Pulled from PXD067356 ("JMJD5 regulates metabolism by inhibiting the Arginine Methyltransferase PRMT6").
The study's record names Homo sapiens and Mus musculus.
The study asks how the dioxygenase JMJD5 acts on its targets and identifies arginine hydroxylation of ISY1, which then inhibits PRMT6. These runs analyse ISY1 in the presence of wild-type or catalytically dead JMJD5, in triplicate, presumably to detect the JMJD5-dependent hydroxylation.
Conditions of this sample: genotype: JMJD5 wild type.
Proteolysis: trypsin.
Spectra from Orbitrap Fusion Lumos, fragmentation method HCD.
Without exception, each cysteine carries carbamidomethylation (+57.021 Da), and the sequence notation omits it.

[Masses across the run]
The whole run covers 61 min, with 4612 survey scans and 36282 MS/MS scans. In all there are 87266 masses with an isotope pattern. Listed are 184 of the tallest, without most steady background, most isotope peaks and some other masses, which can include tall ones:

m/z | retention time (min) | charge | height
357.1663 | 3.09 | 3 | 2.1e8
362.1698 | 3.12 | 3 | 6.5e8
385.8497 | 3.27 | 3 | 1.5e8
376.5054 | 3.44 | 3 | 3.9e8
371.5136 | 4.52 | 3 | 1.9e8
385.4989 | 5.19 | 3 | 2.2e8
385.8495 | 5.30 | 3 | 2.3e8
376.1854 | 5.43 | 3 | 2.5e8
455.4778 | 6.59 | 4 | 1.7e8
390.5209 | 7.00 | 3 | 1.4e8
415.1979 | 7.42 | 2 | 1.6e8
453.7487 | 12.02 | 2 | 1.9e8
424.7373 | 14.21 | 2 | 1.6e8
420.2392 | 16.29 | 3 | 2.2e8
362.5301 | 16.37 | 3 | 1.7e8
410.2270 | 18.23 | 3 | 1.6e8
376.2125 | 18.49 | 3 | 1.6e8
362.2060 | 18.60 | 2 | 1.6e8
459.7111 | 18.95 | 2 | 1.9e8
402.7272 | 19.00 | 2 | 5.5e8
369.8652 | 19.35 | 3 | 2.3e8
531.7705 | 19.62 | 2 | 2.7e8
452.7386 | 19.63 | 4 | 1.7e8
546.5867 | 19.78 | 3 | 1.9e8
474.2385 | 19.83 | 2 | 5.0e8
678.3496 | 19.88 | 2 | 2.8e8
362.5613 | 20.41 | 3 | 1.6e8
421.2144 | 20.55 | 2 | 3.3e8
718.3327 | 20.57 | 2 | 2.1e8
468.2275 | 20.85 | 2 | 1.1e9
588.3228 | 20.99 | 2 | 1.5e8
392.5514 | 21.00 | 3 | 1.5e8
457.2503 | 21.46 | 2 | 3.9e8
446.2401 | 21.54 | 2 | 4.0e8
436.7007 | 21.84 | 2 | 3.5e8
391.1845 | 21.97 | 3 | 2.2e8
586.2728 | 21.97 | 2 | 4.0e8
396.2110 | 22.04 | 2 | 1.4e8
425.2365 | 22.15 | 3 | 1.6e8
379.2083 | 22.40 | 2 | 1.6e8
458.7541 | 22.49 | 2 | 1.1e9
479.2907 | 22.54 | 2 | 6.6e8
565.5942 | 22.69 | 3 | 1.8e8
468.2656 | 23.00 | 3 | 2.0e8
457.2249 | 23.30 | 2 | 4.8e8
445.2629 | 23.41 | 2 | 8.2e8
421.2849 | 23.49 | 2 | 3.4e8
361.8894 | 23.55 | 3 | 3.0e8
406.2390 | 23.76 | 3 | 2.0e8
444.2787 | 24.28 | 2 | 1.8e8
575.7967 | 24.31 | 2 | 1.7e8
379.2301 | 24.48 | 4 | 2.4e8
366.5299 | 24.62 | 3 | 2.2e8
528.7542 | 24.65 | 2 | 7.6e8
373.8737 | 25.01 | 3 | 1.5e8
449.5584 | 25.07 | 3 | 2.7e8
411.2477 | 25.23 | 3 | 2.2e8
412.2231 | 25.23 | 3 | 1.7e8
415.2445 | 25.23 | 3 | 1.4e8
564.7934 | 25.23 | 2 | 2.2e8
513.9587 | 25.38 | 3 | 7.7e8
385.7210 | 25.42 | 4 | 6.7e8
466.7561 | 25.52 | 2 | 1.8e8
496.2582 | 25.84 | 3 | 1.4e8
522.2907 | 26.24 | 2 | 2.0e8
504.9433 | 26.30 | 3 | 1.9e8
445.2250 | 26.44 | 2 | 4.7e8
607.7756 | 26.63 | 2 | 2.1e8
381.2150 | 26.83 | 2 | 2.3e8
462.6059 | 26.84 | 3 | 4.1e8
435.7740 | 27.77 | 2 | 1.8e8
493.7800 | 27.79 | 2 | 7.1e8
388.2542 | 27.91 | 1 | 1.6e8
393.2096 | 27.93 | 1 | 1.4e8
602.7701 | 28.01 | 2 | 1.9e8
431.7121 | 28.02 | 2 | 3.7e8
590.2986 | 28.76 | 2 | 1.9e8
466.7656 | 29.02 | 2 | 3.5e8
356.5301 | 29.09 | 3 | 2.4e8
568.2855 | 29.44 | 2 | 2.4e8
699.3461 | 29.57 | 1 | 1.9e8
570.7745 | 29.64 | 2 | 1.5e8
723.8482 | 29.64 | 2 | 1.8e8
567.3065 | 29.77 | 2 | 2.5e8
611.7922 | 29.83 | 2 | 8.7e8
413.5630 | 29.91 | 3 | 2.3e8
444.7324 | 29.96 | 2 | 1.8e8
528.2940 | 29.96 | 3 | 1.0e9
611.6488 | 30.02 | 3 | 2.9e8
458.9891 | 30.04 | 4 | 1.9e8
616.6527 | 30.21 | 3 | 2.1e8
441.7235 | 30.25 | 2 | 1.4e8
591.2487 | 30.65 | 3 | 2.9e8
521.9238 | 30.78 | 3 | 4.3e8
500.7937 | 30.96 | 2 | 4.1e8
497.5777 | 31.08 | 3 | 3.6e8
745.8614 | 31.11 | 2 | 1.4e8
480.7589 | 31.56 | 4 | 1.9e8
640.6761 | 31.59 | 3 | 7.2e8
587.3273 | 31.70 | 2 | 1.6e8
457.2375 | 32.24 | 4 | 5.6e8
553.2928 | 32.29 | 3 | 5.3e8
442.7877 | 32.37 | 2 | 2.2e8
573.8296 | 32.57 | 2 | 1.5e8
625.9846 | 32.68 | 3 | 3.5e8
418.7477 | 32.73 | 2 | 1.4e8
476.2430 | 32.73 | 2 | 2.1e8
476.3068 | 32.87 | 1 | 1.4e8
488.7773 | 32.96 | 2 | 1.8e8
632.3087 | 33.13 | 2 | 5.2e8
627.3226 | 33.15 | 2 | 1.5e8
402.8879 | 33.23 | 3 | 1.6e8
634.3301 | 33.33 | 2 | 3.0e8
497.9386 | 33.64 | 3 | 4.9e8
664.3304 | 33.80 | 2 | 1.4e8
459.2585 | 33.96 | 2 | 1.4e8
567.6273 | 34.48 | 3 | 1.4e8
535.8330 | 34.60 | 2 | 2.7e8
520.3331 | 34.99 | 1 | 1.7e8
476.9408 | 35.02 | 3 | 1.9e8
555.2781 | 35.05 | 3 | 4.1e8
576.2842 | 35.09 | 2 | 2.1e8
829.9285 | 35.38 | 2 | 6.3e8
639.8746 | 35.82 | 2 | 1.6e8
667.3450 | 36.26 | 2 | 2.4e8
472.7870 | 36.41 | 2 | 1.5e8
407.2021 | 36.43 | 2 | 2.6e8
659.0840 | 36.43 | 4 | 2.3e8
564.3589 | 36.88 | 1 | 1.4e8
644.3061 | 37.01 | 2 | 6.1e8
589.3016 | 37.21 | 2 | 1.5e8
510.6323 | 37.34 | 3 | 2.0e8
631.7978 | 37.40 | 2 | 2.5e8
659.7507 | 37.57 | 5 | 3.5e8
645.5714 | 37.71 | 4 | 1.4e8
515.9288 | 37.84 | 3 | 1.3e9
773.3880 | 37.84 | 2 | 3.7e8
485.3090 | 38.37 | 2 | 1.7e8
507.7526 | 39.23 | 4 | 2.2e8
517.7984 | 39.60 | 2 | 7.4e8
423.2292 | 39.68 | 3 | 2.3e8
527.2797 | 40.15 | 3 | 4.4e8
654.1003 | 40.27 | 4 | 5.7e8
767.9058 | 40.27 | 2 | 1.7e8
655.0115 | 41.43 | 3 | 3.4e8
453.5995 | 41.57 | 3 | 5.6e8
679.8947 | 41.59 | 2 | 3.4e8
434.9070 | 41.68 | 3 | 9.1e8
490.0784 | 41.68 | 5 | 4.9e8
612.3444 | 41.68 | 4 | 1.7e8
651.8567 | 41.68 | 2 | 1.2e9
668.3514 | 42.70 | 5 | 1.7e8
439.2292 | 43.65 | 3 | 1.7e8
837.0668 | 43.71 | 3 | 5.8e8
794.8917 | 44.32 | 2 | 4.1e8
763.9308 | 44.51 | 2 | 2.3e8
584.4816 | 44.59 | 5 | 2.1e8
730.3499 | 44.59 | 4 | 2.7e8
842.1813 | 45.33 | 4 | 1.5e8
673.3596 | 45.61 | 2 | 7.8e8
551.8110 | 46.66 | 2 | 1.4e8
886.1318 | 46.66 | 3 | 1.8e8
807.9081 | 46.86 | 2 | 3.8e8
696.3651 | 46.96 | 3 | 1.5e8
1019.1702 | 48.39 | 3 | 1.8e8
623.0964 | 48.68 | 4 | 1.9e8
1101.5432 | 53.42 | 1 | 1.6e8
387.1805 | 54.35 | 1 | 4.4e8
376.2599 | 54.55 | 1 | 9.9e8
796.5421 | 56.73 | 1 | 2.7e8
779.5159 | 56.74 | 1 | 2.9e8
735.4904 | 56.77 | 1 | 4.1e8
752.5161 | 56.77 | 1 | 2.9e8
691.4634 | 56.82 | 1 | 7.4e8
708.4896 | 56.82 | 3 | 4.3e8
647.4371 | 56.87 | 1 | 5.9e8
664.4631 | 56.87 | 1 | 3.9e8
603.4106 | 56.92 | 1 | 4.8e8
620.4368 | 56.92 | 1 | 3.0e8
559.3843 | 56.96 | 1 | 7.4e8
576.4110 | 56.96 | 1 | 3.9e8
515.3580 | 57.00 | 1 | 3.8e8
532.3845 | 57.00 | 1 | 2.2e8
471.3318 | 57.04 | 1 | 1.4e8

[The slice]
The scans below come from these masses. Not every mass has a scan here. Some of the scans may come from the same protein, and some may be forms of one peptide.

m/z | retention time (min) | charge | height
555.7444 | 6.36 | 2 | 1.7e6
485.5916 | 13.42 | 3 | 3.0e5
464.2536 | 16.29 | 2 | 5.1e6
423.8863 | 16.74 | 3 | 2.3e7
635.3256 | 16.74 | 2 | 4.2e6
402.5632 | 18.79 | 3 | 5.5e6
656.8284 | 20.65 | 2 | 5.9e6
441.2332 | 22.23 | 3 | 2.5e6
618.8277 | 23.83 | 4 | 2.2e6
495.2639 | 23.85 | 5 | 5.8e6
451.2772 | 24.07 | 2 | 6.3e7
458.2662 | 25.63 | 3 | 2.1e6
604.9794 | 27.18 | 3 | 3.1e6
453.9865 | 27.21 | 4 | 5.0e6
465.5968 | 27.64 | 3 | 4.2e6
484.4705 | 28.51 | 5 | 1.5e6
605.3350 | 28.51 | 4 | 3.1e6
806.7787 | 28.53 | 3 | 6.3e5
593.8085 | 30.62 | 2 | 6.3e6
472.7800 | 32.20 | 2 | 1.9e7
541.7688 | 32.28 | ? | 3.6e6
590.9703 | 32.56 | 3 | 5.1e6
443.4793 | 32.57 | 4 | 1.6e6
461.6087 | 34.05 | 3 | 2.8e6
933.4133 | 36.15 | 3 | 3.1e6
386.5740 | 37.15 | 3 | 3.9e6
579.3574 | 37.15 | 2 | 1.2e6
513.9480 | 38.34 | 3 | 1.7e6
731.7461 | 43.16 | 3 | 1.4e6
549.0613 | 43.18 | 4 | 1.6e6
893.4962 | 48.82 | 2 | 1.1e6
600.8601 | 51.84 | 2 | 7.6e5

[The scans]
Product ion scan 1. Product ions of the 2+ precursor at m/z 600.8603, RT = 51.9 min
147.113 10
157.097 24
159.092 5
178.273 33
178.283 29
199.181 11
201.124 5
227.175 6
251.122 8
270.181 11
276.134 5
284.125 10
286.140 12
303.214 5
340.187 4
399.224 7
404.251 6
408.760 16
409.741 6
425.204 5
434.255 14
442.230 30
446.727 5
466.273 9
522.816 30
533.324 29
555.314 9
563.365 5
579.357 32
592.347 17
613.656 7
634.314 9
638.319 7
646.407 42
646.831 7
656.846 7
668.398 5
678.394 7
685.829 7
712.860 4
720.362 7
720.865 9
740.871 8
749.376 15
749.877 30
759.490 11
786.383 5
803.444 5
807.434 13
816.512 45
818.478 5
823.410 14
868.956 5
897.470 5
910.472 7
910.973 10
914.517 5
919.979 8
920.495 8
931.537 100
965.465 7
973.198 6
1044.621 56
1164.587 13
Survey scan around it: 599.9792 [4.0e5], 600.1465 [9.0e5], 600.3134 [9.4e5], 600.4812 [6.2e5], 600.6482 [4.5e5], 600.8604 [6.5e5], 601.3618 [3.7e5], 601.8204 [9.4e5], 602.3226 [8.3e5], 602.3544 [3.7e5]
What each peak is: [(147.11, "y1 +K"), (303.21, "y2 +R"), (434.26, "y3 +M"), (533.32, "y4 +V"), (646.41, "y5 +L"), (759.49, "y6 +L"), (816.51, "y7 +G"), (408.76, "y7++"), (931.54, "y8 +D"), (466.27, "y8++"), (1044.62, "y9 +I"), (522.82, "y9++"), (157.10, "b1 +[Carbamyl]-I"), (270.18, "b2 +I"), (442.23, "b4 +DG"), (555.31, "b5 +L"), (668.40, "b6 +L"), (914.52, "y8-NH3"), (592.35, "precursor-NH3++"), (199.18, "int(LL-CO)"), (227.18, "int(LL)"), (286.14, "int(IDG)"), (399.22, "int(IDGL)")]
First choice: [Carbamyl]-IIDGLLVMRK - 0.85; or other - 0.15
Protein: Peptidyl-prolyl cis-trans isomerase H (PPIH, O43447)

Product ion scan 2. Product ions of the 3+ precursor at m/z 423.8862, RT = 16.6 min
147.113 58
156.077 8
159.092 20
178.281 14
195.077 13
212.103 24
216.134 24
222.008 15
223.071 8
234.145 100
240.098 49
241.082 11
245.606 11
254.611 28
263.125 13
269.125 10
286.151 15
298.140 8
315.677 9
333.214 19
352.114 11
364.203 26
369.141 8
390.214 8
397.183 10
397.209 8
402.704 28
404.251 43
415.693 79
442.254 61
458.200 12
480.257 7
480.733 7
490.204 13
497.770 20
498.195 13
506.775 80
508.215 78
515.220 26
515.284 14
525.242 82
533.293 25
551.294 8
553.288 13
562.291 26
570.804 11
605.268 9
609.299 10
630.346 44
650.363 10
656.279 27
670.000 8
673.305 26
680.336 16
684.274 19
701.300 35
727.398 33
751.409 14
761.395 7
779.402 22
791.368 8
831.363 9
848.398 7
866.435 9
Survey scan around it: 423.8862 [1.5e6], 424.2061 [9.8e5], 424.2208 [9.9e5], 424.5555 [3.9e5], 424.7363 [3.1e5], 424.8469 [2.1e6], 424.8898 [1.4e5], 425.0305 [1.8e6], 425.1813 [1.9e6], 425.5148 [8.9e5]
What each peak is: [(147.11, "y1 +K"), (234.15, "y2 +S"), (333.21, "y3 +V"), (404.25, "y4 +A"), (533.29, "y5 +E"), (630.35, "y6 +P"), (315.68, "y6++"), (727.40, "y7 +P"), (364.20, "y7++"), (442.25, "y8++ +R"), (506.78, "y9++ +E"), (570.80, "y10++ +Q"), (216.13, "y2-H2O"), (515.28, "y5-H2O"), (497.77, "y9-H2O++"), (562.29, "y10-NH3++"), (240.10, "b2-H2O"), (241.08, "b2-NH3"), (369.14, "b3-H2O"), (525.24, "b4-H2O"), (263.13, "b4-H2O++"), (848.40, "b7-H2O"), (286.15, "int(ER)"), (298.14, "int(PEA)"), (397.21, "int(PEAV)"), (480.26, "int(ERPP)")]
First choice: EQERPPEAVSK - 0.99
Protein: Nuclear speckle splicing regulatory protein 1 (NSRP1, Q9H0G5)

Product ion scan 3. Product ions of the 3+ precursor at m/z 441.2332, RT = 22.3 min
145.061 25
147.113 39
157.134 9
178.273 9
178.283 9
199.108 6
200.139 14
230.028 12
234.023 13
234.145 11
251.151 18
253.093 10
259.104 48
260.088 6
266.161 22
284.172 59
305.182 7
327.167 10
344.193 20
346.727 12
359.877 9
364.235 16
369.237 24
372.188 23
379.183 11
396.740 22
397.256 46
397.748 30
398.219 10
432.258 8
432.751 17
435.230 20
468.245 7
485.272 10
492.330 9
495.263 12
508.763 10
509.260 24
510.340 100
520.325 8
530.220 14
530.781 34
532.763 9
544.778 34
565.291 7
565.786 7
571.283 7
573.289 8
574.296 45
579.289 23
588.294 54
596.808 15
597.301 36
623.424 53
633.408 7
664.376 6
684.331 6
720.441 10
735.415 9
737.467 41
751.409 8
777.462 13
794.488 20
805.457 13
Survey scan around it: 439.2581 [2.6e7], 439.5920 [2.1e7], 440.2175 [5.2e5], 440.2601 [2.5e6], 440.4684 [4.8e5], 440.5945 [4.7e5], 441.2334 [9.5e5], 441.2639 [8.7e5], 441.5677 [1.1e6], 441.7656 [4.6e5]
What each peak is: [(147.11, "y1 +K"), (234.15, "y2 +S"), (305.18, "y3 +A"), (396.74, "y7++"), (359.88, "y9+++ +RE"), (398.22, "y10+++ +D"), (530.22, "b4"), (379.18, "b6++ +AR"), (509.26, "b8++ +FL"), (544.78, "b9++ +A"), (588.29, "b10++ +S"), (579.29, "b10-H2O++"), (435.23, "precursor-H2O+++")]
First choice: EDREARFLASK - 0.98
Protein: Rapamycin-insensitive companion of mTOR (RICTOR, Q6R327)
Probable second peptide in the scan: SGNILLHK, charge 2, m/z 441.26; its peaks: b2 145.06, b3 259.10, y2 284.17, b4 372.19, y3 397.26, b5 485.27, y4 510.34, y5 623.42, b7 735.42, y6 737.47, y7 794.49

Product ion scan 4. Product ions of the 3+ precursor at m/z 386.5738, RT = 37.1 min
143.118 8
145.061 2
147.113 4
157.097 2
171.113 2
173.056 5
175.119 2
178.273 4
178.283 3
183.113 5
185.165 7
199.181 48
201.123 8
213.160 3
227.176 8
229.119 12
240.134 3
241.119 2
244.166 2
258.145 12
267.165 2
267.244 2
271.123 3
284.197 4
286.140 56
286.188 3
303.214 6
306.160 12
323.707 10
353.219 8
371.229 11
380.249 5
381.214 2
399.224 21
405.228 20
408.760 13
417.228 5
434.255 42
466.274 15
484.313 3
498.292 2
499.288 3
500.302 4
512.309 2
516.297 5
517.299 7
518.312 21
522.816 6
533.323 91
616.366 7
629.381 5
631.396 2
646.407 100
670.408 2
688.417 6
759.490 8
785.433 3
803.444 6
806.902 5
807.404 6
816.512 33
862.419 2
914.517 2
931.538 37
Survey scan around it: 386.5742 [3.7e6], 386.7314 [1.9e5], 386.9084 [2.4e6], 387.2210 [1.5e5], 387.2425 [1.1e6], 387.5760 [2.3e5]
Against scan 1, this peptide measures about 43.01 Da lighter. Shared peaks include that scan's y4, y5, y6, y7, y7++, y8, y8++ and y9++. Shifted by that mass: that scan's b2 to 227.18, b4 to 399.22, b5 to 512.31.
What each peak is: [(147.11, "y1 +K"), (303.21, "y2 +R"), (434.26, "y3 +M"), (533.32, "y4 +V"), (267.17, "y4++"), (646.41, "y5 +L"), (323.71, "y5++"), (759.49, "y6 +L"), (380.25, "y6++"), (816.51, "y7 +G"), (408.76, "y7++"), (931.54, "y8 +D"), (466.27, "y8++"), (522.82, "y9++ +I"), (227.18, "b2 +II"), (399.22, "b4 +DG"), (512.31, "b5 +L"), (286.19, "y2-NH3"), (417.23, "y3-NH3"), (516.30, "y4-NH3"), (629.38, "y5-NH3"), (914.52, "y8-NH3"), (381.21, "b4-H2O"), (199.18, "a2"), (371.23, "a4"), (484.31, "a5"), (143.12, "int(GL-CO)"), (145.06, "int(DG-CO)"), (171.11, "int(GL)"), (173.06, "int(DG)"), (185.17, "int(LV-CO)"), (201.12, "int(ID-CO)"), (213.16, "int(LV)"), (229.12, "int(ID)"), (284.20, "int(GLL)"), (286.14, "int(IDG)"), (500.30, "int(LVMR)")]
First choice: IIDGLLVMRK - 0.99
Protein: Peptidyl-prolyl cis-trans isomerase H (PPIH, O43447)

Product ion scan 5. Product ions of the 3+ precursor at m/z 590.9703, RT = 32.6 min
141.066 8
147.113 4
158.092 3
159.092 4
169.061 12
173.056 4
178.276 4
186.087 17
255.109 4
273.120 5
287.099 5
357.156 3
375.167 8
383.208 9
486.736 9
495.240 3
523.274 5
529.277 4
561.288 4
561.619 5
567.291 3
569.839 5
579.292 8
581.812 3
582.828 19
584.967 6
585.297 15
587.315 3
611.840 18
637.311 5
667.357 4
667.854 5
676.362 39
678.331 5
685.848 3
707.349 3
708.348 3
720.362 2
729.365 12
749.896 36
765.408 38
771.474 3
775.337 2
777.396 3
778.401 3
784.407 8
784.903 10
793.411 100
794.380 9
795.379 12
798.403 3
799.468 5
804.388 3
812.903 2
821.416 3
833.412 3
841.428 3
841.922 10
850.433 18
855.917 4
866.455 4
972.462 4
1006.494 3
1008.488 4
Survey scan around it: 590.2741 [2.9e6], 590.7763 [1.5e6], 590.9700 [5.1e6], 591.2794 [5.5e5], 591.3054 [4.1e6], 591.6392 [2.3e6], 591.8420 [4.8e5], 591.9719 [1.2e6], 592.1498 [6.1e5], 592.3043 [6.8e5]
What each peak is: [(147.11, "y1 +K"), (765.41, "y6"), (383.21, "y6++"), (866.46, "y7 +T"), (611.84, "y10++ +SRL"), (676.36, "y11++ +E"), (749.90, "y12++ +F"), (793.41, "y13++ +S"), (529.28, "y13+++"), (850.43, "y14++ +N"), (567.29, "y14+++"), (186.09, "b2 +AN"), (273.12, "b3 +S"), (1006.49, "b9"), (812.90, "b14++"), (667.36, "y11-H2O++"), (667.85, "y11-NH3++"), (784.41, "y13-H2O++"), (784.90, "y13-NH3++"), (841.43, "y14-H2O++"), (841.92, "y14-NH3++"), (169.06, "b2-NH3"), (255.11, "b3-H2O"), (775.34, "b7-NH3"), (495.24, "b9-NH3++"), (804.39, "b14-NH3++"), (158.09, "a2"), (584.97, "precursor-H2O+++"), (585.30, "precursor-NH3+++")]
First choice: ANSFESRLTPSRFMK - 0.99
Protein: Rapamycin-insensitive companion of mTOR (RICTOR, Q6R327)

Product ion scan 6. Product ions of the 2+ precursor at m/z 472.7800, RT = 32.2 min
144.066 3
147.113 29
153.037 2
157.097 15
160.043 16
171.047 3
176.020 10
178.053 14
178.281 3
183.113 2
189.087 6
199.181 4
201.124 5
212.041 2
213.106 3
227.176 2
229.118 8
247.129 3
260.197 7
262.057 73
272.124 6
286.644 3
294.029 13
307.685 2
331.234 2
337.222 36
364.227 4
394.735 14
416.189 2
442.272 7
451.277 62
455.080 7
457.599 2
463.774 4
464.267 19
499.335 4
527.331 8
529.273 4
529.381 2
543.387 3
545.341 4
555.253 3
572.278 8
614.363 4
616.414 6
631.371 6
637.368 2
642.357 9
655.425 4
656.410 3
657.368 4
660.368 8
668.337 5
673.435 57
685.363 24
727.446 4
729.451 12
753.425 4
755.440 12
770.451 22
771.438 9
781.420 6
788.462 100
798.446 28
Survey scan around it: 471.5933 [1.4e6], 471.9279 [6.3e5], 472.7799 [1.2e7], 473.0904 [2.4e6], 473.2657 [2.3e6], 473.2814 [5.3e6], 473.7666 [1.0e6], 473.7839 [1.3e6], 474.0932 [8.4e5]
What each peak is: [(147.11, "y1 +K"), (260.20, "y2 +I"), (529.38, "y4 +RL"), (616.41, "y5 +S"), (673.44, "y6 +G"), (337.22, "y6++"), (788.46, "y7 +D"), (394.74, "y7++"), (157.10, "b1 +[Carbamyl]-L"), (272.12, "b2 +D"), (572.28, "b5 +GSR"), (286.64, "b5++"), (685.36, "b6 +L"), (798.45, "b7 +I"), (655.43, "y6-H2O"), (656.41, "y6-NH3"), (770.45, "y7-H2O"), (771.44, "y7-NH3"), (555.25, "b5-NH3"), (668.34, "b6-NH3"), (781.42, "b7-NH3"), (657.37, "a6"), (463.77, "precursor-H2O++"), (464.27, "precursor-NH3++"), (199.18, "int(LI-CO)"), (227.18, "int(LI)"), (416.19, "int(DGSR)")]
First choice: [Carbamyl]-LDGSRLIK - 0.85; or other - 0.15
Protein: Small ribosomal subunit protein eS7 (RPS7, P62081)

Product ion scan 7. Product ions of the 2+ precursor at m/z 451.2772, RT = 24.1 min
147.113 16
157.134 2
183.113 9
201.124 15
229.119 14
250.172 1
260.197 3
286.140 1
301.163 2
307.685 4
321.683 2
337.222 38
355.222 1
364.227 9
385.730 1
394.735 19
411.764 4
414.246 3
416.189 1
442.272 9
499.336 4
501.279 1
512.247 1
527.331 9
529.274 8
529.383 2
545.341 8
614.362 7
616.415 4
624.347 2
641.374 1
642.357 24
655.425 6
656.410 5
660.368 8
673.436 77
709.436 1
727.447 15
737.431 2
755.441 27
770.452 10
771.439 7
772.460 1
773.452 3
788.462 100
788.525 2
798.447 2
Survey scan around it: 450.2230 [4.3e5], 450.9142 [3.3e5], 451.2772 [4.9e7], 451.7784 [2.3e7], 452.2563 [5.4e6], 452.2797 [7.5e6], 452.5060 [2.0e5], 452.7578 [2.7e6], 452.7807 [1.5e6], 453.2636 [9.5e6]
Relative to scan 6, the neutral mass is about 43.01 Da lighter. Recurring here: that scan's y1, y2, y4, y5, y6, y6++, y7 and y7++. Shifted by that mass: that scan's b2 to 229.12, b5 to 529.27, b6 to 642.36, b7 to 755.44.
What each peak is: [(147.11, "y1 +K"), (260.20, "y2 +I"), (529.38, "y4 +RL"), (616.42, "y5 +S"), (673.44, "y6 +G"), (337.22, "y6++"), (788.46, "y7 +D"), (394.74, "y7++"), (229.12, "b2 +LD"), (286.14, "b3 +G"), (529.27, "b5 +SR"), (642.36, "b6 +L"), (321.68, "b6++"), (755.44, "b7 +I"), (655.43, "y6-H2O"), (656.41, "y6-NH3"), (770.45, "y7-H2O"), (771.44, "y7-NH3"), (385.73, "y7-H2O++"), (512.25, "b5-NH3"), (624.35, "b6-H2O"), (737.43, "b7-H2O"), (201.12, "a2"), (501.28, "a5"), (614.36, "a6"), (727.45, "a7"), (442.27, "precursor-H2O++"), (301.16, "int(GSR)"), (414.25, "int(GSRL)"), (416.19, "int(DGSR)")]
First choice: LDGSRLIK - 0.98
Protein: Small ribosomal subunit protein eS7 (RPS7, P62081)

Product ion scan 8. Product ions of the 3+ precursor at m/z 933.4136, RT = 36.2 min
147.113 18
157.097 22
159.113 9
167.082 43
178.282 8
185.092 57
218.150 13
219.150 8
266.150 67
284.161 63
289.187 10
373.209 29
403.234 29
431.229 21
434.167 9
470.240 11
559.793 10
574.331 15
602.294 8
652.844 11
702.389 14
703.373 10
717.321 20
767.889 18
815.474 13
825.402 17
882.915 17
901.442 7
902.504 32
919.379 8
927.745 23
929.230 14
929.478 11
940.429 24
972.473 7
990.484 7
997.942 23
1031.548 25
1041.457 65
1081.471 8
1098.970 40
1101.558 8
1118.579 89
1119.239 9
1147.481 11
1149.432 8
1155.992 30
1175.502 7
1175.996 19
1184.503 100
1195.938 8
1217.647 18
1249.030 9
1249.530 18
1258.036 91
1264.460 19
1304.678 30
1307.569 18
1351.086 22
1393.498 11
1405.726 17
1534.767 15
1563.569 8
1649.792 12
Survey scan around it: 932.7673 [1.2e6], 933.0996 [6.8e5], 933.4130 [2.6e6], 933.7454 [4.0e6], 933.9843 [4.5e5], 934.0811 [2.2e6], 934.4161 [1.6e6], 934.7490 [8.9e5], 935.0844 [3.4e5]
What each peak is: [(147.11, "y1 +K"), (218.15, "y2 +A"), (289.19, "y3 +A"), (574.33, "y5 +RE"), (702.39, "y6 +Q"), (815.47, "y7 +L"), (902.50, "y8 +S"), (1031.55, "y9 +E"), (1118.58, "y10 +S"), (559.79, "y10++"), (1217.65, "y11 +V"), (1304.68, "y12 +S"), (652.84, "y12++"), (1405.73, "y13 +T"), (703.37, "y13++"), (1534.77, "y14 +E"), (767.89, "y14++"), (1649.79, "y15 +D"), (825.40, "y15++"), (882.92, "y16++ +D"), (940.43, "y17++ +D"), (997.94, "y18++ +D"), (1041.46, "y19++ +S"), (1098.97, "y20++ +D"), (1155.99, "y21++ +N"), (1184.50, "y22++ +G"), (1258.04, "y23++ +F"), (1307.57, "y24++ +V"), (1351.09, "y25++ +S"), (185.09, "b2 +PS"), (284.16, "b3 +V"), (431.23, "b4 +F"), (602.29, "b6 +GN"), (717.32, "b7 +D"), (919.38, "b9 +SD"), (1149.43, "b11 +DD"), (1264.46, "b12 +D"), (1393.50, "b13 +E"), (1101.56, "y10-NH3"), (1147.48, "y21-NH3++"), (1175.50, "y22-H2O++"), (1176.00, "y22-NH3++"), (1249.03, "y23-H2O++"), (1249.53, "y23-NH3++"), (167.08, "b2-H2O"), (266.15, "b3-H2O"), (470.24, "b5-H2O"), (1563.57, "b15-H2O"), (157.10, "a2"), (403.23, "a4"), (927.75, "precursor-NH3+++"), (434.17, "int(FGND)")]
First choice: PSVFGNDSDDDDETSVSESLQREAAK - 0.99
Protein: Nuclear speckle splicing regulatory protein 1 (NSRP1, Q9H0G5)

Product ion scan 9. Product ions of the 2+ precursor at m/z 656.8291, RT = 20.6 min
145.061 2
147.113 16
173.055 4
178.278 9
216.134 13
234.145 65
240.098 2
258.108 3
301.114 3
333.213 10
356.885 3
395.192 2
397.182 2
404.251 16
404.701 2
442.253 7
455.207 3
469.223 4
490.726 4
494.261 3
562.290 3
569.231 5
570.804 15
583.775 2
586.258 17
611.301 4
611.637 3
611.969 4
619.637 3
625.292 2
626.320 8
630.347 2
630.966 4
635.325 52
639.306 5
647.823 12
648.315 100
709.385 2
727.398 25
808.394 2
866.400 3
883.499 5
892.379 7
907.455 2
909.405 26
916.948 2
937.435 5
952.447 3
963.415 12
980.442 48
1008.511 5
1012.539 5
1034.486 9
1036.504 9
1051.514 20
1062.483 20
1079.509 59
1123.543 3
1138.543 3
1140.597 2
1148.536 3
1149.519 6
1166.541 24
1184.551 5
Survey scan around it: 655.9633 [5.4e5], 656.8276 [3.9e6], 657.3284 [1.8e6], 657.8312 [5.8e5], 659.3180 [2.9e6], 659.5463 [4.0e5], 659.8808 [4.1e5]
Compared with scan 2, the neutral mass is about 43.01 Da heavier. Recurring here: scan 2's y1, y2, y3, y4, y6, y7, y8++ and y10++.
What each peak is: [(147.11, "y1 +K"), (234.15, "y2 +S"), (333.21, "y3 +V"), (404.25, "y4 +A"), (630.35, "y6 +PE"), (727.40, "y7 +P"), (883.50, "y8 +R"), (442.25, "y8++"), (1012.54, "y9 +E"), (1140.60, "y10 +Q"), (570.80, "y10++"), (173.06, "b1 +[Carbamyl]-E"), (301.11, "b2 +Q"), (586.26, "b4 +ER"), (909.41, "b7 +PPE"), (455.21, "b7++"), (980.44, "b8 +A"), (490.73, "b8++"), (1079.51, "b9 +V"), (1166.54, "b10 +S"), (583.78, "b10++"), (216.13, "y2-H2O"), (709.39, "y7-H2O"), (562.29, "y10-NH3++"), (569.23, "b4-NH3"), (892.38, "b7-NH3"), (963.42, "b8-NH3"), (1062.48, "b9-NH3"), (1148.54, "b10-H2O"), (1149.52, "b10-NH3"), (145.06, "a1"), (952.45, "a8"), (1051.51, "a9"), (1138.54, "a10"), (647.82, "precursor-H2O++"), (648.32, "precursor-NH3++"), (240.10, "int(QE-H2O)"), (258.11, "int(QE)"), (395.19, "int(PPEA)"), (494.26, "int(PPEAV)")]
First choice: [Carbamyl]-EQERPPEAVSK - 0.90
Protein: Nuclear speckle splicing regulatory protein 1 (NSRP1, Q9H0G5)

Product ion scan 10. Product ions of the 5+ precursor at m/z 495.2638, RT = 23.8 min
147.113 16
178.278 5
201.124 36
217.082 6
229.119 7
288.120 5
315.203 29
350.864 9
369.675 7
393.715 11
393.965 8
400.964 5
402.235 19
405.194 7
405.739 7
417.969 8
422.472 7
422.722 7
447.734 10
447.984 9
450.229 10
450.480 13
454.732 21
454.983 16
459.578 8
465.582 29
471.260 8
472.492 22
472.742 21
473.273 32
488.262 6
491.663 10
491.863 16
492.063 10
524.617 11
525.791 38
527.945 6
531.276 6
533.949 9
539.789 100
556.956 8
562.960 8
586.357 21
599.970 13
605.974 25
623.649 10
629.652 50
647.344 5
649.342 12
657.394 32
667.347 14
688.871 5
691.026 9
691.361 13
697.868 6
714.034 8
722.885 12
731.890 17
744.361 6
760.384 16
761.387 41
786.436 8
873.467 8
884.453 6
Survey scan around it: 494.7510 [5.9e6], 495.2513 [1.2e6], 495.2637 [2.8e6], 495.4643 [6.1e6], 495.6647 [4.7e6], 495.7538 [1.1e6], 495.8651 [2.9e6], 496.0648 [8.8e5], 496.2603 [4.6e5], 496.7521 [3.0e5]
What each peak is: [(147.11, "y1 +K"), (315.20, "y3 +PA"), (402.24, "y4 +S"), (473.27, "y5 +A"), (586.36, "y6 +L"), (657.39, "y7 +A"), (786.44, "y8 +E"), (873.47, "y9 +S"), (649.34, "y13++"), (697.87, "y14++ +P"), (465.58, "y14+++"), (405.74, "b6++"), (471.26, "b7++ +M"), (539.79, "b8++ +H"), (731.89, "b12++"), (488.26, "b12+++"), (533.95, "b13+++ +H"), (562.96, "b14+++ +S"), (605.97, "b15+++ +E"), (629.65, "b16+++ +A"), (667.35, "b17+++ +L"), (691.03, "b18+++ +A"), (201.12, "y2-NH3"), (531.28, "b8-NH3++"), (722.89, "b12-H2O++"), (491.66, "precursor-H2O^5"), (491.86, "precursor-NH3^5"), (217.08, "int(SE)"), (288.12, "int(SEA)"), (492.06, "precursor-NH3^5 M+1"), (691.36, "b18+++ M+1")]
First choice: RLQQQRMHPSLSHSEALASPAK - 0.99
Protein: Rapamycin-insensitive companion of mTOR (RICTOR, Q6R327)

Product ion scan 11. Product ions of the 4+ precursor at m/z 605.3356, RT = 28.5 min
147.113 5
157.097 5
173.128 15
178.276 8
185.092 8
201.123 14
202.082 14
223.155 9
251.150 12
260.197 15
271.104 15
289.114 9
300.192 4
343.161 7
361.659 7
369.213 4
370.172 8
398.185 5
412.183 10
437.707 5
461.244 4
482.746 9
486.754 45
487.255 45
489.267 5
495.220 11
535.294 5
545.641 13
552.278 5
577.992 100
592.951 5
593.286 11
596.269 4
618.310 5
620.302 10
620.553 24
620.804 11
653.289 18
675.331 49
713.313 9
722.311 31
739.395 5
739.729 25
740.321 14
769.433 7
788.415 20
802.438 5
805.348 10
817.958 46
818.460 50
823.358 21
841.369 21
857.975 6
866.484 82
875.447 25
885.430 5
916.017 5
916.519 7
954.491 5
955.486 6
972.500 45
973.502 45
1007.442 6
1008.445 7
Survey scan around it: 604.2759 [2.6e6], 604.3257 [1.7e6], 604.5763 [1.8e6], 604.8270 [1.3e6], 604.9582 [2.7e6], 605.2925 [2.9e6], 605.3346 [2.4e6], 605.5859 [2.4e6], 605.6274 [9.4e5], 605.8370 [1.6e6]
What each peak is: [(147.11, "y1 +K"), (260.20, "y2 +L"), (769.43, "y14++"), (817.96, "y15++ +P"), (545.64, "y15+++"), (866.48, "y16++ +P"), (577.99, "y16+++"), (916.02, "y17++ +V"), (202.08, "b2 +SN"), (289.11, "b3 +S"), (857.98, "y16-NH3++"), (271.10, "b3-H2O"), (370.17, "b4-H2O"), (300.19, "int(VSL)"), (818.46, "y15++ M+1"), (916.52, "y17++ M+1")]
First choice: SNSVSLVPPGSSHTLPRRAQSLK - 0.90
Protein: Rapamycin-insensitive companion of mTOR (RICTOR, Q6R327)
Probable second peptide in the scan: HIEDTGSTPSIGENDLK, charge 3, m/z 604.96; its peaks: b2 251.15, y4 489.27, b4 495.22, b5 596.27, y5 618.31, b6 653.29, y6 675.33, b7 740.32, y7 788.42, b8 841.37, y8 875.45, y9 972.50

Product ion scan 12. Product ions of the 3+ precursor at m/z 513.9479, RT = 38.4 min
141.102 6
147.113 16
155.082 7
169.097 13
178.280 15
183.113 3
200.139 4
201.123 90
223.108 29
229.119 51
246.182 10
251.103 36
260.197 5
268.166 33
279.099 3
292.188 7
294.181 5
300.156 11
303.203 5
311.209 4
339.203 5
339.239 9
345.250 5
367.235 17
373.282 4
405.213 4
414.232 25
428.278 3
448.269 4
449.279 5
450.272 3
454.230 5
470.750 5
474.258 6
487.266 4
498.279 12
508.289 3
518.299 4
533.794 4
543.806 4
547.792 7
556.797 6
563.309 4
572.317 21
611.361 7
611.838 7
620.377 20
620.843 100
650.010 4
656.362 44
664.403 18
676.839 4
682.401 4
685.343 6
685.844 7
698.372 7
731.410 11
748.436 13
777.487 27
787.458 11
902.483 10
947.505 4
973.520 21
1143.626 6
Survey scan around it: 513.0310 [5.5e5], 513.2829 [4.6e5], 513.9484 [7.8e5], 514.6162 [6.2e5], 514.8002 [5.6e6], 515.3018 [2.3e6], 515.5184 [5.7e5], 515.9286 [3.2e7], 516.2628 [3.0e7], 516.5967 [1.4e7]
What each peak is: [(147.11, "y1 +K"), (294.18, "y2 +F"), (787.46, "y6"), (902.48, "y7 +D"), (973.52, "y8 +A"), (487.27, "y8++"), (543.81, "y9++ +I"), (1143.63, "y10 +G"), (572.32, "y10++"), (620.84, "y11++ +P"), (414.23, "y11+++"), (656.36, "y12++ +A"), (229.12, "b2 +DL"), (300.16, "b3 +A"), (454.23, "b5 +PG"), (563.31, "y10-H2O++"), (611.84, "y11-H2O++"), (201.12, "a2"), (141.10, "int(AP-CO)"), (155.08, "int(PG)"), (169.10, "int(AP)"), (268.17, "int(PGI)"), (339.20, "int(LAPG)")]
First choice: DLAPGIADSLRHFK - 0.99
Protein: DNA-directed RNA polymerase I subunit RPA2 (POLR1B, Q9H9Y6)
Probable second peptide in the scan: NLRNLAEDEAHACAILIK, charge 4, m/z 513.52; its peaks: y2 260.20, y3 373.28, b4 498.28, b5 611.36, b6 682.40

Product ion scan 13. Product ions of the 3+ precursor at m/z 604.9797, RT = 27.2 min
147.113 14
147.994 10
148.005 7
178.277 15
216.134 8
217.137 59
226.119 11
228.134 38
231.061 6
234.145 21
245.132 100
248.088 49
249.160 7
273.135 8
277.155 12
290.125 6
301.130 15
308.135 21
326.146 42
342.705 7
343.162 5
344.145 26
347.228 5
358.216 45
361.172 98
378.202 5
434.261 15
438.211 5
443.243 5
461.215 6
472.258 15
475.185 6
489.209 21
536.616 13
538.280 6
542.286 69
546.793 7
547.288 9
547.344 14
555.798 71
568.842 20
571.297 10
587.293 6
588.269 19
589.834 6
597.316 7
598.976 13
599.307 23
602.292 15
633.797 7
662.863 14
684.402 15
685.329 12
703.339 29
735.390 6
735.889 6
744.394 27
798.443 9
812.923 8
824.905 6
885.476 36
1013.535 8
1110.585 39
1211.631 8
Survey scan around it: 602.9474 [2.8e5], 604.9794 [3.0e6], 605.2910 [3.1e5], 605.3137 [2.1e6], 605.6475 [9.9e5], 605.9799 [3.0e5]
What each peak is: [(147.11, "y1 +K"), (234.15, "y2 +S"), (347.23, "y3 +L"), (434.26, "y4 +S"), (547.34, "y5 +L"), (684.40, "y6 +H"), (342.71, "y6++"), (798.44, "y7 +N"), (885.48, "y8 +S"), (443.24, "y8++"), (1013.54, "y9 +Q"), (1110.59, "y10 +P"), (555.80, "y10++"), (1211.63, "y11 +T"), (662.86, "y12++ +L"), (744.39, "y13++ +Y"), (812.92, "y14++ +H"), (542.29, "y14+++"), (571.30, "y15+++ +S"), (326.15, "b3 +TSH"), (489.21, "b4 +Y"), (602.29, "b5 +L"), (703.34, "b6 +T"), (633.80, "b11++"), (216.13, "y2-H2O"), (546.79, "y10-H2O++"), (547.29, "y10-NH3++"), (597.32, "y11-H2O++"), (735.39, "y13-H2O++"), (735.89, "y13-NH3++"), (308.14, "b3-H2O"), (685.33, "b6-H2O"), (824.91, "b15-H2O++"), (461.22, "a4"), (598.98, "precursor-H2O+++"), (599.31, "precursor-NH3+++"), (226.12, "int(PQ)"), (249.16, "int(YL-CO)"), (273.14, "int(HY-CO)"), (277.16, "int(YL)"), (301.13, "int(HY)"), (378.20, "int(YLT)")]
First choice: TSHYLTPQSNHLSLSK - 0.99
Protein: Rapamycin-insensitive companion of mTOR (RICTOR, Q6R327)

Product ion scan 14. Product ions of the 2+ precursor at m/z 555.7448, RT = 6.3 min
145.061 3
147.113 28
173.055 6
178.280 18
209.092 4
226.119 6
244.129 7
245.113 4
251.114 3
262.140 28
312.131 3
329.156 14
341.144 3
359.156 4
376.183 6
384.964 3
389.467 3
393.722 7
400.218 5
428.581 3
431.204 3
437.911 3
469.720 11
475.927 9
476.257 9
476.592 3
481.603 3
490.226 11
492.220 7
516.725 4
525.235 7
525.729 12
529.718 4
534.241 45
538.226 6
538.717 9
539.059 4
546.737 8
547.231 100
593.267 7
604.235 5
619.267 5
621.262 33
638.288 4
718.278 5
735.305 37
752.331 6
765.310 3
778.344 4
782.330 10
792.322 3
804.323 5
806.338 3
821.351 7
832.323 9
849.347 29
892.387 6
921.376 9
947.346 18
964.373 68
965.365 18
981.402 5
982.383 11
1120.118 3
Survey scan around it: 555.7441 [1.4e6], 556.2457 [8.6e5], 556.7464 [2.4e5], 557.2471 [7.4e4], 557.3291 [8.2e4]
What each peak is: [(147.11, "y1 +K"), (262.14, "y2 +D"), (376.18, "y3 +N"), (490.23, "y4 +N"), (619.27, "y5 +E"), (782.33, "y6 +Y"), (469.72, "y7++ +R"), (173.06, "b1 +[Carbamyl]-E"), (329.16, "b2 +R"), (492.22, "b3 +Y"), (621.26, "b4 +E"), (735.31, "b5 +N"), (849.35, "b6 +N"), (964.37, "b7 +D"), (244.13, "y2-H2O"), (245.11, "y2-NH3"), (359.16, "y3-NH3"), (765.31, "y6-NH3"), (312.13, "b2-NH3"), (604.24, "b4-NH3"), (718.28, "b5-NH3"), (832.32, "b6-NH3"), (947.35, "b7-NH3"), (145.06, "a1"), (593.27, "a4"), (821.35, "a6"), (546.74, "precursor-H2O++"), (547.23, "precursor-NH3++")]
First choice: [Carbamyl]-ERYENNDK - 0.90
Protein: Nuclear speckle splicing regulatory protein 1 (NSRP1, Q9H0G5)

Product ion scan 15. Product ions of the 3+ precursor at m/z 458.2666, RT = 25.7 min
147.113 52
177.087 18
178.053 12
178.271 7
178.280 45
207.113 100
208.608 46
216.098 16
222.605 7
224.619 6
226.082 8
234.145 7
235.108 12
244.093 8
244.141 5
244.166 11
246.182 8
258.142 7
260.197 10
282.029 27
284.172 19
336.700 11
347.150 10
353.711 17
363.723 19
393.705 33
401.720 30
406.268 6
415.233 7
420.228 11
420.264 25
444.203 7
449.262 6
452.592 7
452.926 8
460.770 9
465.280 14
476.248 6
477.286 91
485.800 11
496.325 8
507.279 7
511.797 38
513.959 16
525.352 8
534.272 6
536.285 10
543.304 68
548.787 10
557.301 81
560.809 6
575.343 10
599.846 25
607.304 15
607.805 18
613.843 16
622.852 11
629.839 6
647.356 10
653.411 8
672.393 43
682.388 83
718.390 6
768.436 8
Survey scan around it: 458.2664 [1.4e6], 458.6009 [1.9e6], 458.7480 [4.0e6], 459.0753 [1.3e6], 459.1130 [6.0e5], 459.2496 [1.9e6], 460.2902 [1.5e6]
What each peak is: [(147.11, "y1 +K"), (260.20, "y2 +L"), (420.23, "y3 +C"), (534.27, "y4 +N"), (647.36, "y5 +L"), (718.39, "y6 +A"), (363.72, "b7++"), (420.26, "b8++ +L"), (477.29, "b9++ +N"), (557.30, "b10++ +C"), (613.84, "b11++ +L"), (543.30, "y10-H2O++"), (599.85, "y11-H2O++"), (284.17, "b5-NH3++"), (548.79, "b10-NH3++"), (452.59, "precursor-NH3+++"), (452.93, "precursor-NH3+++ M+1")]
First choice: RLRASAALNCLK - 0.99
Protein: Rapamycin-insensitive companion of mTOR (RICTOR, Q6R327)

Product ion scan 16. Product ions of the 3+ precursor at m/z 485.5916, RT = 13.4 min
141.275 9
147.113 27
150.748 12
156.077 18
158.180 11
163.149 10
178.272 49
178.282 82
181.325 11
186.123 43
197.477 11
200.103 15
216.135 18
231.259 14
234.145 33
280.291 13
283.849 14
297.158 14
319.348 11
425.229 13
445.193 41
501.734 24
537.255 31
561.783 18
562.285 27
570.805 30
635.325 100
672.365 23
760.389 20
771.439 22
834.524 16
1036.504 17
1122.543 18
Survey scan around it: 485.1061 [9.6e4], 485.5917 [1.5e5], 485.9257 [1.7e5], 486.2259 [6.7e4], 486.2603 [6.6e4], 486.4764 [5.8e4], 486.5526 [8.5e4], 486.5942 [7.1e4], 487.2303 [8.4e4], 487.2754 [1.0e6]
Compared with scan 2, this peptide measures about 185.12 Da heavier. Recurring here: that scan's y1, y2 and y10++.
What each peak is: [(147.11, "y1 +K"), (234.15, "y2 +S"), (570.81, "y10++"), (635.33, "y11++ +E"), (186.12, "b2 +GK"), (561.78, "b10++"), (216.14, "y2-H2O"), (297.16, "b3-H2O")]
First choice: GKEQERPPEAVSK - 0.90
Protein: Nuclear speckle splicing regulatory protein 1 (NSRP1, Q9H0G5)

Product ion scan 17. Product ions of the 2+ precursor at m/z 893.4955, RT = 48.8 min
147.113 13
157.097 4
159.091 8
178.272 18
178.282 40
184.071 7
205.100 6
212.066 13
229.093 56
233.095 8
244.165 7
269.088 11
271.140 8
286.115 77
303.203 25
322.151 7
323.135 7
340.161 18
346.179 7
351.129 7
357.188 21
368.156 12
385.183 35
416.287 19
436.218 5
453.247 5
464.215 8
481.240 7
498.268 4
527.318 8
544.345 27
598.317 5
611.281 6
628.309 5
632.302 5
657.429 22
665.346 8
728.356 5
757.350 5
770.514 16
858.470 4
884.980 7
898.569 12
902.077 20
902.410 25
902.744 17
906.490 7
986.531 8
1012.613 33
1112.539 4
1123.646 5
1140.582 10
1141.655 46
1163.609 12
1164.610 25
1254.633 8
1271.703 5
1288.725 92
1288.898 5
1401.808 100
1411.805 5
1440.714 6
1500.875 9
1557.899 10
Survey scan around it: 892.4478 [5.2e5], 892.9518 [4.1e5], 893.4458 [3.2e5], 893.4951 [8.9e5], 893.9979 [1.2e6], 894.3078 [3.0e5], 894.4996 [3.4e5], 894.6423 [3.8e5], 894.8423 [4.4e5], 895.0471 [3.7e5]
What each peak is: [(147.11, "y1 +K"), (303.20, "y3 +GV"), (416.29, "y4 +I"), (544.35, "y5 +Q"), (657.43, "y6 +L"), (770.51, "y7 +L"), (898.57, "y8 +Q"), (1012.61, "y9 +N"), (1141.66, "y10 +E"), (1288.73, "y11 +F"), (1401.81, "y12 +L"), (1500.88, "y13 +V"), (1557.90, "y14 +G"), (229.09, "b2 +NN"), (286.12, "b3 +G"), (385.18, "b4 +V"), (498.27, "b5 +L"), (527.32, "y5-NH3"), (1123.65, "y10-H2O"), (1271.70, "y11-NH3"), (212.07, "b2-NH3"), (269.09, "b3-NH3"), (368.16, "b4-NH3"), (481.24, "b5-NH3"), (628.31, "b6-NH3"), (757.35, "b7-NH3"), (1112.54, "b10-NH3"), (357.19, "a4"), (884.98, "precursor-NH3++"), (157.10, "int(GV)"), (271.14, "int(NGV)")]
First choice: NNGVLFENQLLQIGVK - 0.99
Protein: AP-2 complex subunit alpha-1 (AP2A1, O95782)

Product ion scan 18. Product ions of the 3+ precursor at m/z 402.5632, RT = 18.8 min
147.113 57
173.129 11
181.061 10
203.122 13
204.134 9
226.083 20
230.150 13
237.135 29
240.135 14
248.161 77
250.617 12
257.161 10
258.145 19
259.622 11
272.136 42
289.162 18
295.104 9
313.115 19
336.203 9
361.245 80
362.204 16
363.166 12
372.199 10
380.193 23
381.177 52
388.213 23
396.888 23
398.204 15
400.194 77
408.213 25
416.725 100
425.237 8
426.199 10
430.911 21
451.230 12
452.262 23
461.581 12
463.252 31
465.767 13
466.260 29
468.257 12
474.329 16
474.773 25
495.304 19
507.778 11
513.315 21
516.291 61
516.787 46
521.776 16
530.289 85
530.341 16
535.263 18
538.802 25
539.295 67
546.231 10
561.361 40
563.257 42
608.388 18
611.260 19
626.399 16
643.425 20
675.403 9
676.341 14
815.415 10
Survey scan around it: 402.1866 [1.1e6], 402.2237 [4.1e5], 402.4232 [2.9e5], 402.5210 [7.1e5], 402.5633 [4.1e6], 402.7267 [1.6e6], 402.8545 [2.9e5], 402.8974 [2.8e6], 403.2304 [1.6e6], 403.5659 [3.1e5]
What each peak is: [(147.11, "y1 +K"), (530.34, "y4 +RVQ"), (643.43, "y5 +L"), (272.14, "b2 +RD"), (400.19, "b3 +Q"), (563.26, "b4 +Y"), (676.34, "b5 +L"), (416.73, "b6++ +R"), (466.26, "b7++ +V"), (530.29, "b8++ +Q"), (258.15, "y2-NH3"), (513.32, "y4-NH3"), (257.16, "y4-NH3++"), (626.40, "y5-NH3"), (516.29, "y8-H2O++"), (546.23, "b4-NH3"), (815.42, "b6-NH3"), (408.21, "b6-NH3++"), (521.78, "b8-NH3++"), (372.20, "a3"), (535.26, "a4"), (396.89, "precursor-NH3+++")]
First choice: RDQYLRVQK - 0.99
Protein: Rapamycin-insensitive companion of mTOR (RICTOR, Q6R327)

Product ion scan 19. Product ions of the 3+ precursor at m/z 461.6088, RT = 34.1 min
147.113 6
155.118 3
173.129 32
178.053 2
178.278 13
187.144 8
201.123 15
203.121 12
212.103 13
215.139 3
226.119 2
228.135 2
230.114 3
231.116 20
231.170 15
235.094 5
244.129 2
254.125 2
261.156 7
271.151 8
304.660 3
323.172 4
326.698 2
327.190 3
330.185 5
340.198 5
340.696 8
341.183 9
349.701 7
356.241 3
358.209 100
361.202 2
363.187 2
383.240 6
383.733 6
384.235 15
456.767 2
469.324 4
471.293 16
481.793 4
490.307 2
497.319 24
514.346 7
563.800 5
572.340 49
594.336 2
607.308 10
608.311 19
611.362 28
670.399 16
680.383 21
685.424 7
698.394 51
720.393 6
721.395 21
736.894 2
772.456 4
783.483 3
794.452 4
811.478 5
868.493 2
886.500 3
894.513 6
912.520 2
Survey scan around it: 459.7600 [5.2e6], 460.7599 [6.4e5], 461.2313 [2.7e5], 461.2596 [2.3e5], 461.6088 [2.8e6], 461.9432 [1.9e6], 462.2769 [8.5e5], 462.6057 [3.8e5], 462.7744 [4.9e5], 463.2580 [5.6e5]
What each peak is: [(147.11, "y1 +K"), (261.16, "y2 +N"), (358.21, "y3 +P"), (471.29, "y4 +L"), (572.34, "y5 +T"), (685.42, "y6 +L"), (772.46, "y7 +S"), (886.50, "y8 +N"), (271.15, "b2 +NR"), (384.24, "b3 +I"), (497.32, "b4 +L"), (611.36, "b5 +N"), (698.39, "b6 +S"), (349.70, "b6++"), (811.48, "b7 +L"), (912.52, "b8 +T"), (456.77, "b8++"), (244.13, "y2-NH3"), (340.20, "y3-H2O"), (341.18, "y3-NH3"), (868.49, "y8-H2O"), (254.13, "b2-NH3"), (594.34, "b5-NH3"), (680.38, "b6-H2O"), (340.70, "b6-H2O++"), (794.45, "b7-NH3"), (894.51, "b8-H2O"), (356.24, "a3"), (469.32, "a4"), (670.40, "a6"), (783.48, "a7"), (173.13, "int(SL-CO)"), (187.14, "int(LT-CO)"), (201.12, "int(SL)"), (212.10, "int(PN)"), (215.14, "int(LT)"), (228.14, "int(LN)")]
First choice: NRILNSLTLPNK - 0.99
Protein: Rapamycin-insensitive companion of mTOR (RICTOR, Q6R327)

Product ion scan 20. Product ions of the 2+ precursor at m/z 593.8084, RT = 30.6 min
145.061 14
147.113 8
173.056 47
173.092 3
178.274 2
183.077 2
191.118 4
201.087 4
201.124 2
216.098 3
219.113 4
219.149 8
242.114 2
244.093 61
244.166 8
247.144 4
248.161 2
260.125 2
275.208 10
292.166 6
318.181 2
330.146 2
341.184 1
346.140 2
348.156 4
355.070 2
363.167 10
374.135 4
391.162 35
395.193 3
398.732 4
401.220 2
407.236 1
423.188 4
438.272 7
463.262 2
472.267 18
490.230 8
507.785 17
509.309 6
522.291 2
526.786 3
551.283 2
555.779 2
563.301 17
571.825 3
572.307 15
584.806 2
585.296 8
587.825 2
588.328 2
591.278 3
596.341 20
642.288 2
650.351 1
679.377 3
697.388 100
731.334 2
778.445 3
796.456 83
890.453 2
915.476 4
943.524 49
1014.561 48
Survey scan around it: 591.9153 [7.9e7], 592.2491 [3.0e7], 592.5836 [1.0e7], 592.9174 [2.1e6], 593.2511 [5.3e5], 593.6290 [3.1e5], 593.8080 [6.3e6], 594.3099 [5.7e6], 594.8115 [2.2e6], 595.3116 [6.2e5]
What each peak is: [(147.11, "y1 +K"), (275.21, "y2 +K"), (438.27, "y3 +Y"), (509.31, "y4 +A"), (596.34, "y5 +S"), (697.39, "y6 +T"), (796.46, "y7 +V"), (398.73, "y7++"), (943.52, "y8 +F"), (472.27, "y8++"), (1014.56, "y9 +A"), (507.79, "y9++"), (173.06, "b1 +[Carbamyl]-E"), (244.09, "b2 +A"), (391.16, "b3 +F"), (490.23, "b4 +V"), (591.28, "b5 +T"), (679.38, "y6-H2O"), (778.45, "y7-H2O"), (463.26, "y8-H2O++"), (731.33, "b7-H2O"), (145.06, "a1"), (216.10, "a2"), (363.17, "a3"), (584.81, "precursor-H2O++"), (585.30, "precursor-NH3++"), (191.12, "int(AF-CO)"), (201.12, "int(VT)"), (219.11, "int(AF)"), (219.15, "int(FV-CO)"), (242.11, "int(TSA-H2O)"), (247.14, "int(FV)"), (260.13, "int(TSA)"), (292.17, "int(YK)"), (318.18, "int(AFV)"), (423.19, "int(TSAY)")]
First choice: [Carbamyl]-EAFVTSAYKK - 0.90
Protein: Nuclear speckle splicing regulatory protein 1 (NSRP1, Q9H0G5)

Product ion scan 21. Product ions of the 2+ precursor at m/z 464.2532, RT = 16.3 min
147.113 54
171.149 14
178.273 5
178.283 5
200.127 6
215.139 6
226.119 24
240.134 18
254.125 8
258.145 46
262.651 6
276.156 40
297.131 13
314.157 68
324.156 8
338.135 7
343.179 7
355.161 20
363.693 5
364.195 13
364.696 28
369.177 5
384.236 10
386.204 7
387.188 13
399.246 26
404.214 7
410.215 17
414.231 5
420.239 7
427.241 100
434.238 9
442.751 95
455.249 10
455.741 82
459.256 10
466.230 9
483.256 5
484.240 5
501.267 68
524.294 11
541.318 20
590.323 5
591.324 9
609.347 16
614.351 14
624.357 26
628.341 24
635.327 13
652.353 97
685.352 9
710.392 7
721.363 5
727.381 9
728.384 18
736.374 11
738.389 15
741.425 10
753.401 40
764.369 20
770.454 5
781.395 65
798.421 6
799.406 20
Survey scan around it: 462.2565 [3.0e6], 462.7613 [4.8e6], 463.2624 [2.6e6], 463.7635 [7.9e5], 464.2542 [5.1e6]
What each peak is: [(147.11, "y1 +K"), (276.16, "y2 +E"), (404.21, "y3 +Q"), (501.27, "y4 +P"), (614.35, "y5 +I"), (770.45, "y6 +R"), (314.16, "b2 +[Carbamyl]-NR"), (427.24, "b3 +I"), (524.29, "b4 +P"), (262.65, "b4++"), (652.35, "b5 +Q"), (781.40, "b6 +E"), (258.15, "y2-H2O"), (386.20, "y3-H2O"), (387.19, "y3-NH3"), (483.26, "y4-H2O"), (484.24, "y4-NH3"), (297.13, "b2-NH3"), (410.22, "b3-NH3"), (635.33, "b5-NH3"), (764.37, "b6-NH3"), (399.25, "a3"), (624.36, "a5"), (753.40, "a6"), (455.25, "precursor-H2O++"), (455.74, "precursor-NH3++"), (226.12, "int(PQ)"), (355.16, "int(PQE)")]
First choice: [Carbamyl]-NRIPQEK - 0.90
Protein: Nuclear speckle splicing regulatory protein 1 (NSRP1, Q9H0G5)

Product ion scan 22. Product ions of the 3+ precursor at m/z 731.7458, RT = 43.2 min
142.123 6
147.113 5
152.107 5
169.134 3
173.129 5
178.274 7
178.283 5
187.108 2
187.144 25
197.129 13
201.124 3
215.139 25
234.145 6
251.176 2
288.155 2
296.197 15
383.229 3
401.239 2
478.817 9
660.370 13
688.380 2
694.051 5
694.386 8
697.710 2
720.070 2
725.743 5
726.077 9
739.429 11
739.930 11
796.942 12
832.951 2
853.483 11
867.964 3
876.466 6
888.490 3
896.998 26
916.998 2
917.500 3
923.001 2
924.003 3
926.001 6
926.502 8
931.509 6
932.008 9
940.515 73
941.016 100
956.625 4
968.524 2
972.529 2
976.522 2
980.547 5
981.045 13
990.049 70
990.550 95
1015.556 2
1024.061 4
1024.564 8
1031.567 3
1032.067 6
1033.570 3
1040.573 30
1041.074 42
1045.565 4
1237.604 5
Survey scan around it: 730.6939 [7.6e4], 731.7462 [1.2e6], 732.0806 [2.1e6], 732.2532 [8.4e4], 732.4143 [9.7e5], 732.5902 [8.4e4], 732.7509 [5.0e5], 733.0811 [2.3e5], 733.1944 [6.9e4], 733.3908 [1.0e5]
What each peak is: [(147.11, "y1 +K"), (234.15, "y2 +S"), (956.63, "y9"), (478.82, "y9++"), (739.43, "y13++"), (796.94, "y14++ +D"), (853.48, "y15++ +L"), (897.00, "y16++ +S"), (940.52, "y17++ +S"), (990.05, "y18++ +V"), (660.37, "y18+++"), (1040.57, "y19++ +T"), (694.05, "y19+++"), (215.14, "b2 +LT"), (401.24, "b4 +VS"), (1237.60, "b11"), (924.00, "b17++"), (980.55, "b18++ +L"), (1024.06, "b19++ +S"), (888.49, "y16-NH3++"), (931.51, "y17-H2O++"), (932.01, "y17-NH3++"), (981.05, "y18-H2O++"), (1031.57, "y19-H2O++"), (1032.07, "y19-NH3++"), (197.13, "b2-H2O"), (296.20, "b3-H2O"), (383.23, "b4-H2O"), (1015.56, "b19-NH3++"), (187.14, "a2"), (725.74, "precursor-H2O+++"), (726.08, "precursor-NH3+++"), (173.13, "int(TV-CO)"), (187.11, "int(VS)"), (201.12, "int(TV)"), (288.16, "int(TVS)"), (694.39, "y19+++ M+1"), (739.93, "y13++ M+1"), (941.02, "y17++ M+1"), (990.55, "y18++ M+1"), (1024.56, "b19++ M+1"), (1041.07, "y19++ M+1")]
First choice: LTVSSLDYSRDGLARVILSK - 0.99
Protein: Rapamycin-insensitive companion of mTOR (RICTOR, Q6R327)

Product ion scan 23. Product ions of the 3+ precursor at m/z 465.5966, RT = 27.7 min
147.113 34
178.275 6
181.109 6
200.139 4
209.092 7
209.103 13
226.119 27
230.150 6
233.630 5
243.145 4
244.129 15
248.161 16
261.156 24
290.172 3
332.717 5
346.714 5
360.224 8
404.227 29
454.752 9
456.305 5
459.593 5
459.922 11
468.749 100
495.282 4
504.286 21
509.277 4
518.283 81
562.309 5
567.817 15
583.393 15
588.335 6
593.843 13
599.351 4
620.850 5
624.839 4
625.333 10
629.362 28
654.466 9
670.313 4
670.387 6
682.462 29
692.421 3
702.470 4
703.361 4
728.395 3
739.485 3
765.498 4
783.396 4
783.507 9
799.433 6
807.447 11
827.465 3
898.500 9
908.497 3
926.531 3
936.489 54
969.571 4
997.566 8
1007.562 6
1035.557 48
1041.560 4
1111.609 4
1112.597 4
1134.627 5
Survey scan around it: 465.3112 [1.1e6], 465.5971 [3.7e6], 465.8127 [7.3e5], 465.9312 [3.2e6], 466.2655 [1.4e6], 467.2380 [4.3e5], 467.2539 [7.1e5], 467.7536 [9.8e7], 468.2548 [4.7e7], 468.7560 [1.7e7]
What each peak is: [(147.11, "y1 +K"), (261.16, "y2 +N"), (360.22, "y3 +V"), (230.15, "y4++ +V"), (588.34, "y5 +E"), (703.36, "y6 +D"), (593.84, "y10++"), (629.36, "y11++ +A"), (209.10, "b2 +HA"), (233.63, "b4++ +TR"), (290.17, "b5++ +I"), (692.42, "b6 +I"), (346.71, "b6++"), (807.45, "b7 +D"), (404.23, "b7++"), (936.49, "b8 +E"), (468.75, "b8++"), (1035.56, "b9 +V"), (518.28, "b9++"), (1134.63, "b10 +V"), (567.82, "b10++"), (624.84, "b11++ +N"), (243.15, "y2-H2O"), (244.13, "y2-NH3"), (620.85, "y11-NH3++"), (562.31, "b5-NH3"), (509.28, "b9-H2O++"), (181.11, "a2"), (908.50, "a8"), (1007.56, "a9"), (459.59, "precursor-H2O+++"), (459.92, "precursor-NH3+++")]
First choice: HATRIIDEVVNK - 0.99
Protein: BAG family molecular chaperone regulator 2 (BAG2, O95816)

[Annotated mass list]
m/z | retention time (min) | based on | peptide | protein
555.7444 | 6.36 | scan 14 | [Carbamyl]-ERYENNDK | NSRP1
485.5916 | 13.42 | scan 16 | GKEQERPPEAVSK | NSRP1
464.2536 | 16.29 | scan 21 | [Carbamyl]-NRIPQEK | NSRP1
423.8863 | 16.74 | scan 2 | EQERPPEAVSK | NSRP1
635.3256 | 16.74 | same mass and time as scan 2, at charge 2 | EQERPPEAVSK | NSRP1
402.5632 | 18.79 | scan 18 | RDQYLRVQK | RICTOR
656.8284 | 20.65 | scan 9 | [Carbamyl]-EQERPPEAVSK | NSRP1
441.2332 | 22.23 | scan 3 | EDREARFLASK | RICTOR
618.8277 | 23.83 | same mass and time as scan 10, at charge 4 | RLQQQRMHPSLSHSEALASPAK | RICTOR
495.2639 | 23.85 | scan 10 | RLQQQRMHPSLSHSEALASPAK | RICTOR
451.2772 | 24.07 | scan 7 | LDGSRLIK | RPS7
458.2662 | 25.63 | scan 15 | RLRASAALNCLK | RICTOR
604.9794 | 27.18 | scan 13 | TSHYLTPQSNHLSLSK | RICTOR
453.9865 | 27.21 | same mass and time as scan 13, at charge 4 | TSHYLTPQSNHLSLSK | RICTOR
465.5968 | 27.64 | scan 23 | HATRIIDEVVNK | BAG2
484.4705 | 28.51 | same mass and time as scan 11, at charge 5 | SNSVSLVPPGSSHTLPRRAQSLK | RICTOR
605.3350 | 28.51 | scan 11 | SNSVSLVPPGSSHTLPRRAQSLK | RICTOR
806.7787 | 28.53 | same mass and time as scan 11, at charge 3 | SNSVSLVPPGSSHTLPRRAQSLK | RICTOR
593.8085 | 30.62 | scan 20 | [Carbamyl]-EAFVTSAYKK | NSRP1
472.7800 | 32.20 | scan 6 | [Carbamyl]-LDGSRLIK | RPS7
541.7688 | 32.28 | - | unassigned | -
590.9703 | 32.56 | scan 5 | ANSFESRLTPSRFMK | RICTOR
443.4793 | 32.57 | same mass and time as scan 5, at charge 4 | ANSFESRLTPSRFMK | RICTOR
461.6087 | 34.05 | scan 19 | NRILNSLTLPNK | RICTOR
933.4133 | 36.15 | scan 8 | PSVFGNDSDDDDETSVSESLQREAAK | NSRP1
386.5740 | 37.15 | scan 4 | IIDGLLVMRK | PPIH
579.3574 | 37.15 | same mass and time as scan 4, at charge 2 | IIDGLLVMRK | PPIH
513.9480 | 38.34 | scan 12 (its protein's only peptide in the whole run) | DLAPGIADSLRHFK | POLR1B (rests on one peptide)
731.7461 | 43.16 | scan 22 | LTVSSLDYSRDGLARVILSK | RICTOR
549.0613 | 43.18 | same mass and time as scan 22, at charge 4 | LTVSSLDYSRDGLARVILSK | RICTOR
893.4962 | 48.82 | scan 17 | NNGVLFENQLLQIGVK | AP2A1
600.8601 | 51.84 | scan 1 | [Carbamyl]-IIDGLLVMRK | PPIH

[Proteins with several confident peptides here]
- Scans 2, 8, 9, 14, 16, 20 and 21: 6 peptides of Nuclear speckle splicing regulatory protein 1 (NSRP1, Q9H0G5). These scans cover residues 26-51, 141-150, 225-231, 426-433 and 510-522 of its 558 residues.
- Scans 3, 5, 10, 11, 13, 15, 18, 19 and 22: 9 peptides of Rapamycin-insensitive companion of mTOR (RICTOR, Q6R327). These scans cover residues 275-285, 466-477, 508-516, 700-719, 1096-1107, 1266-1304, 1335-1356 and 1368-1382 of its 1708 residues.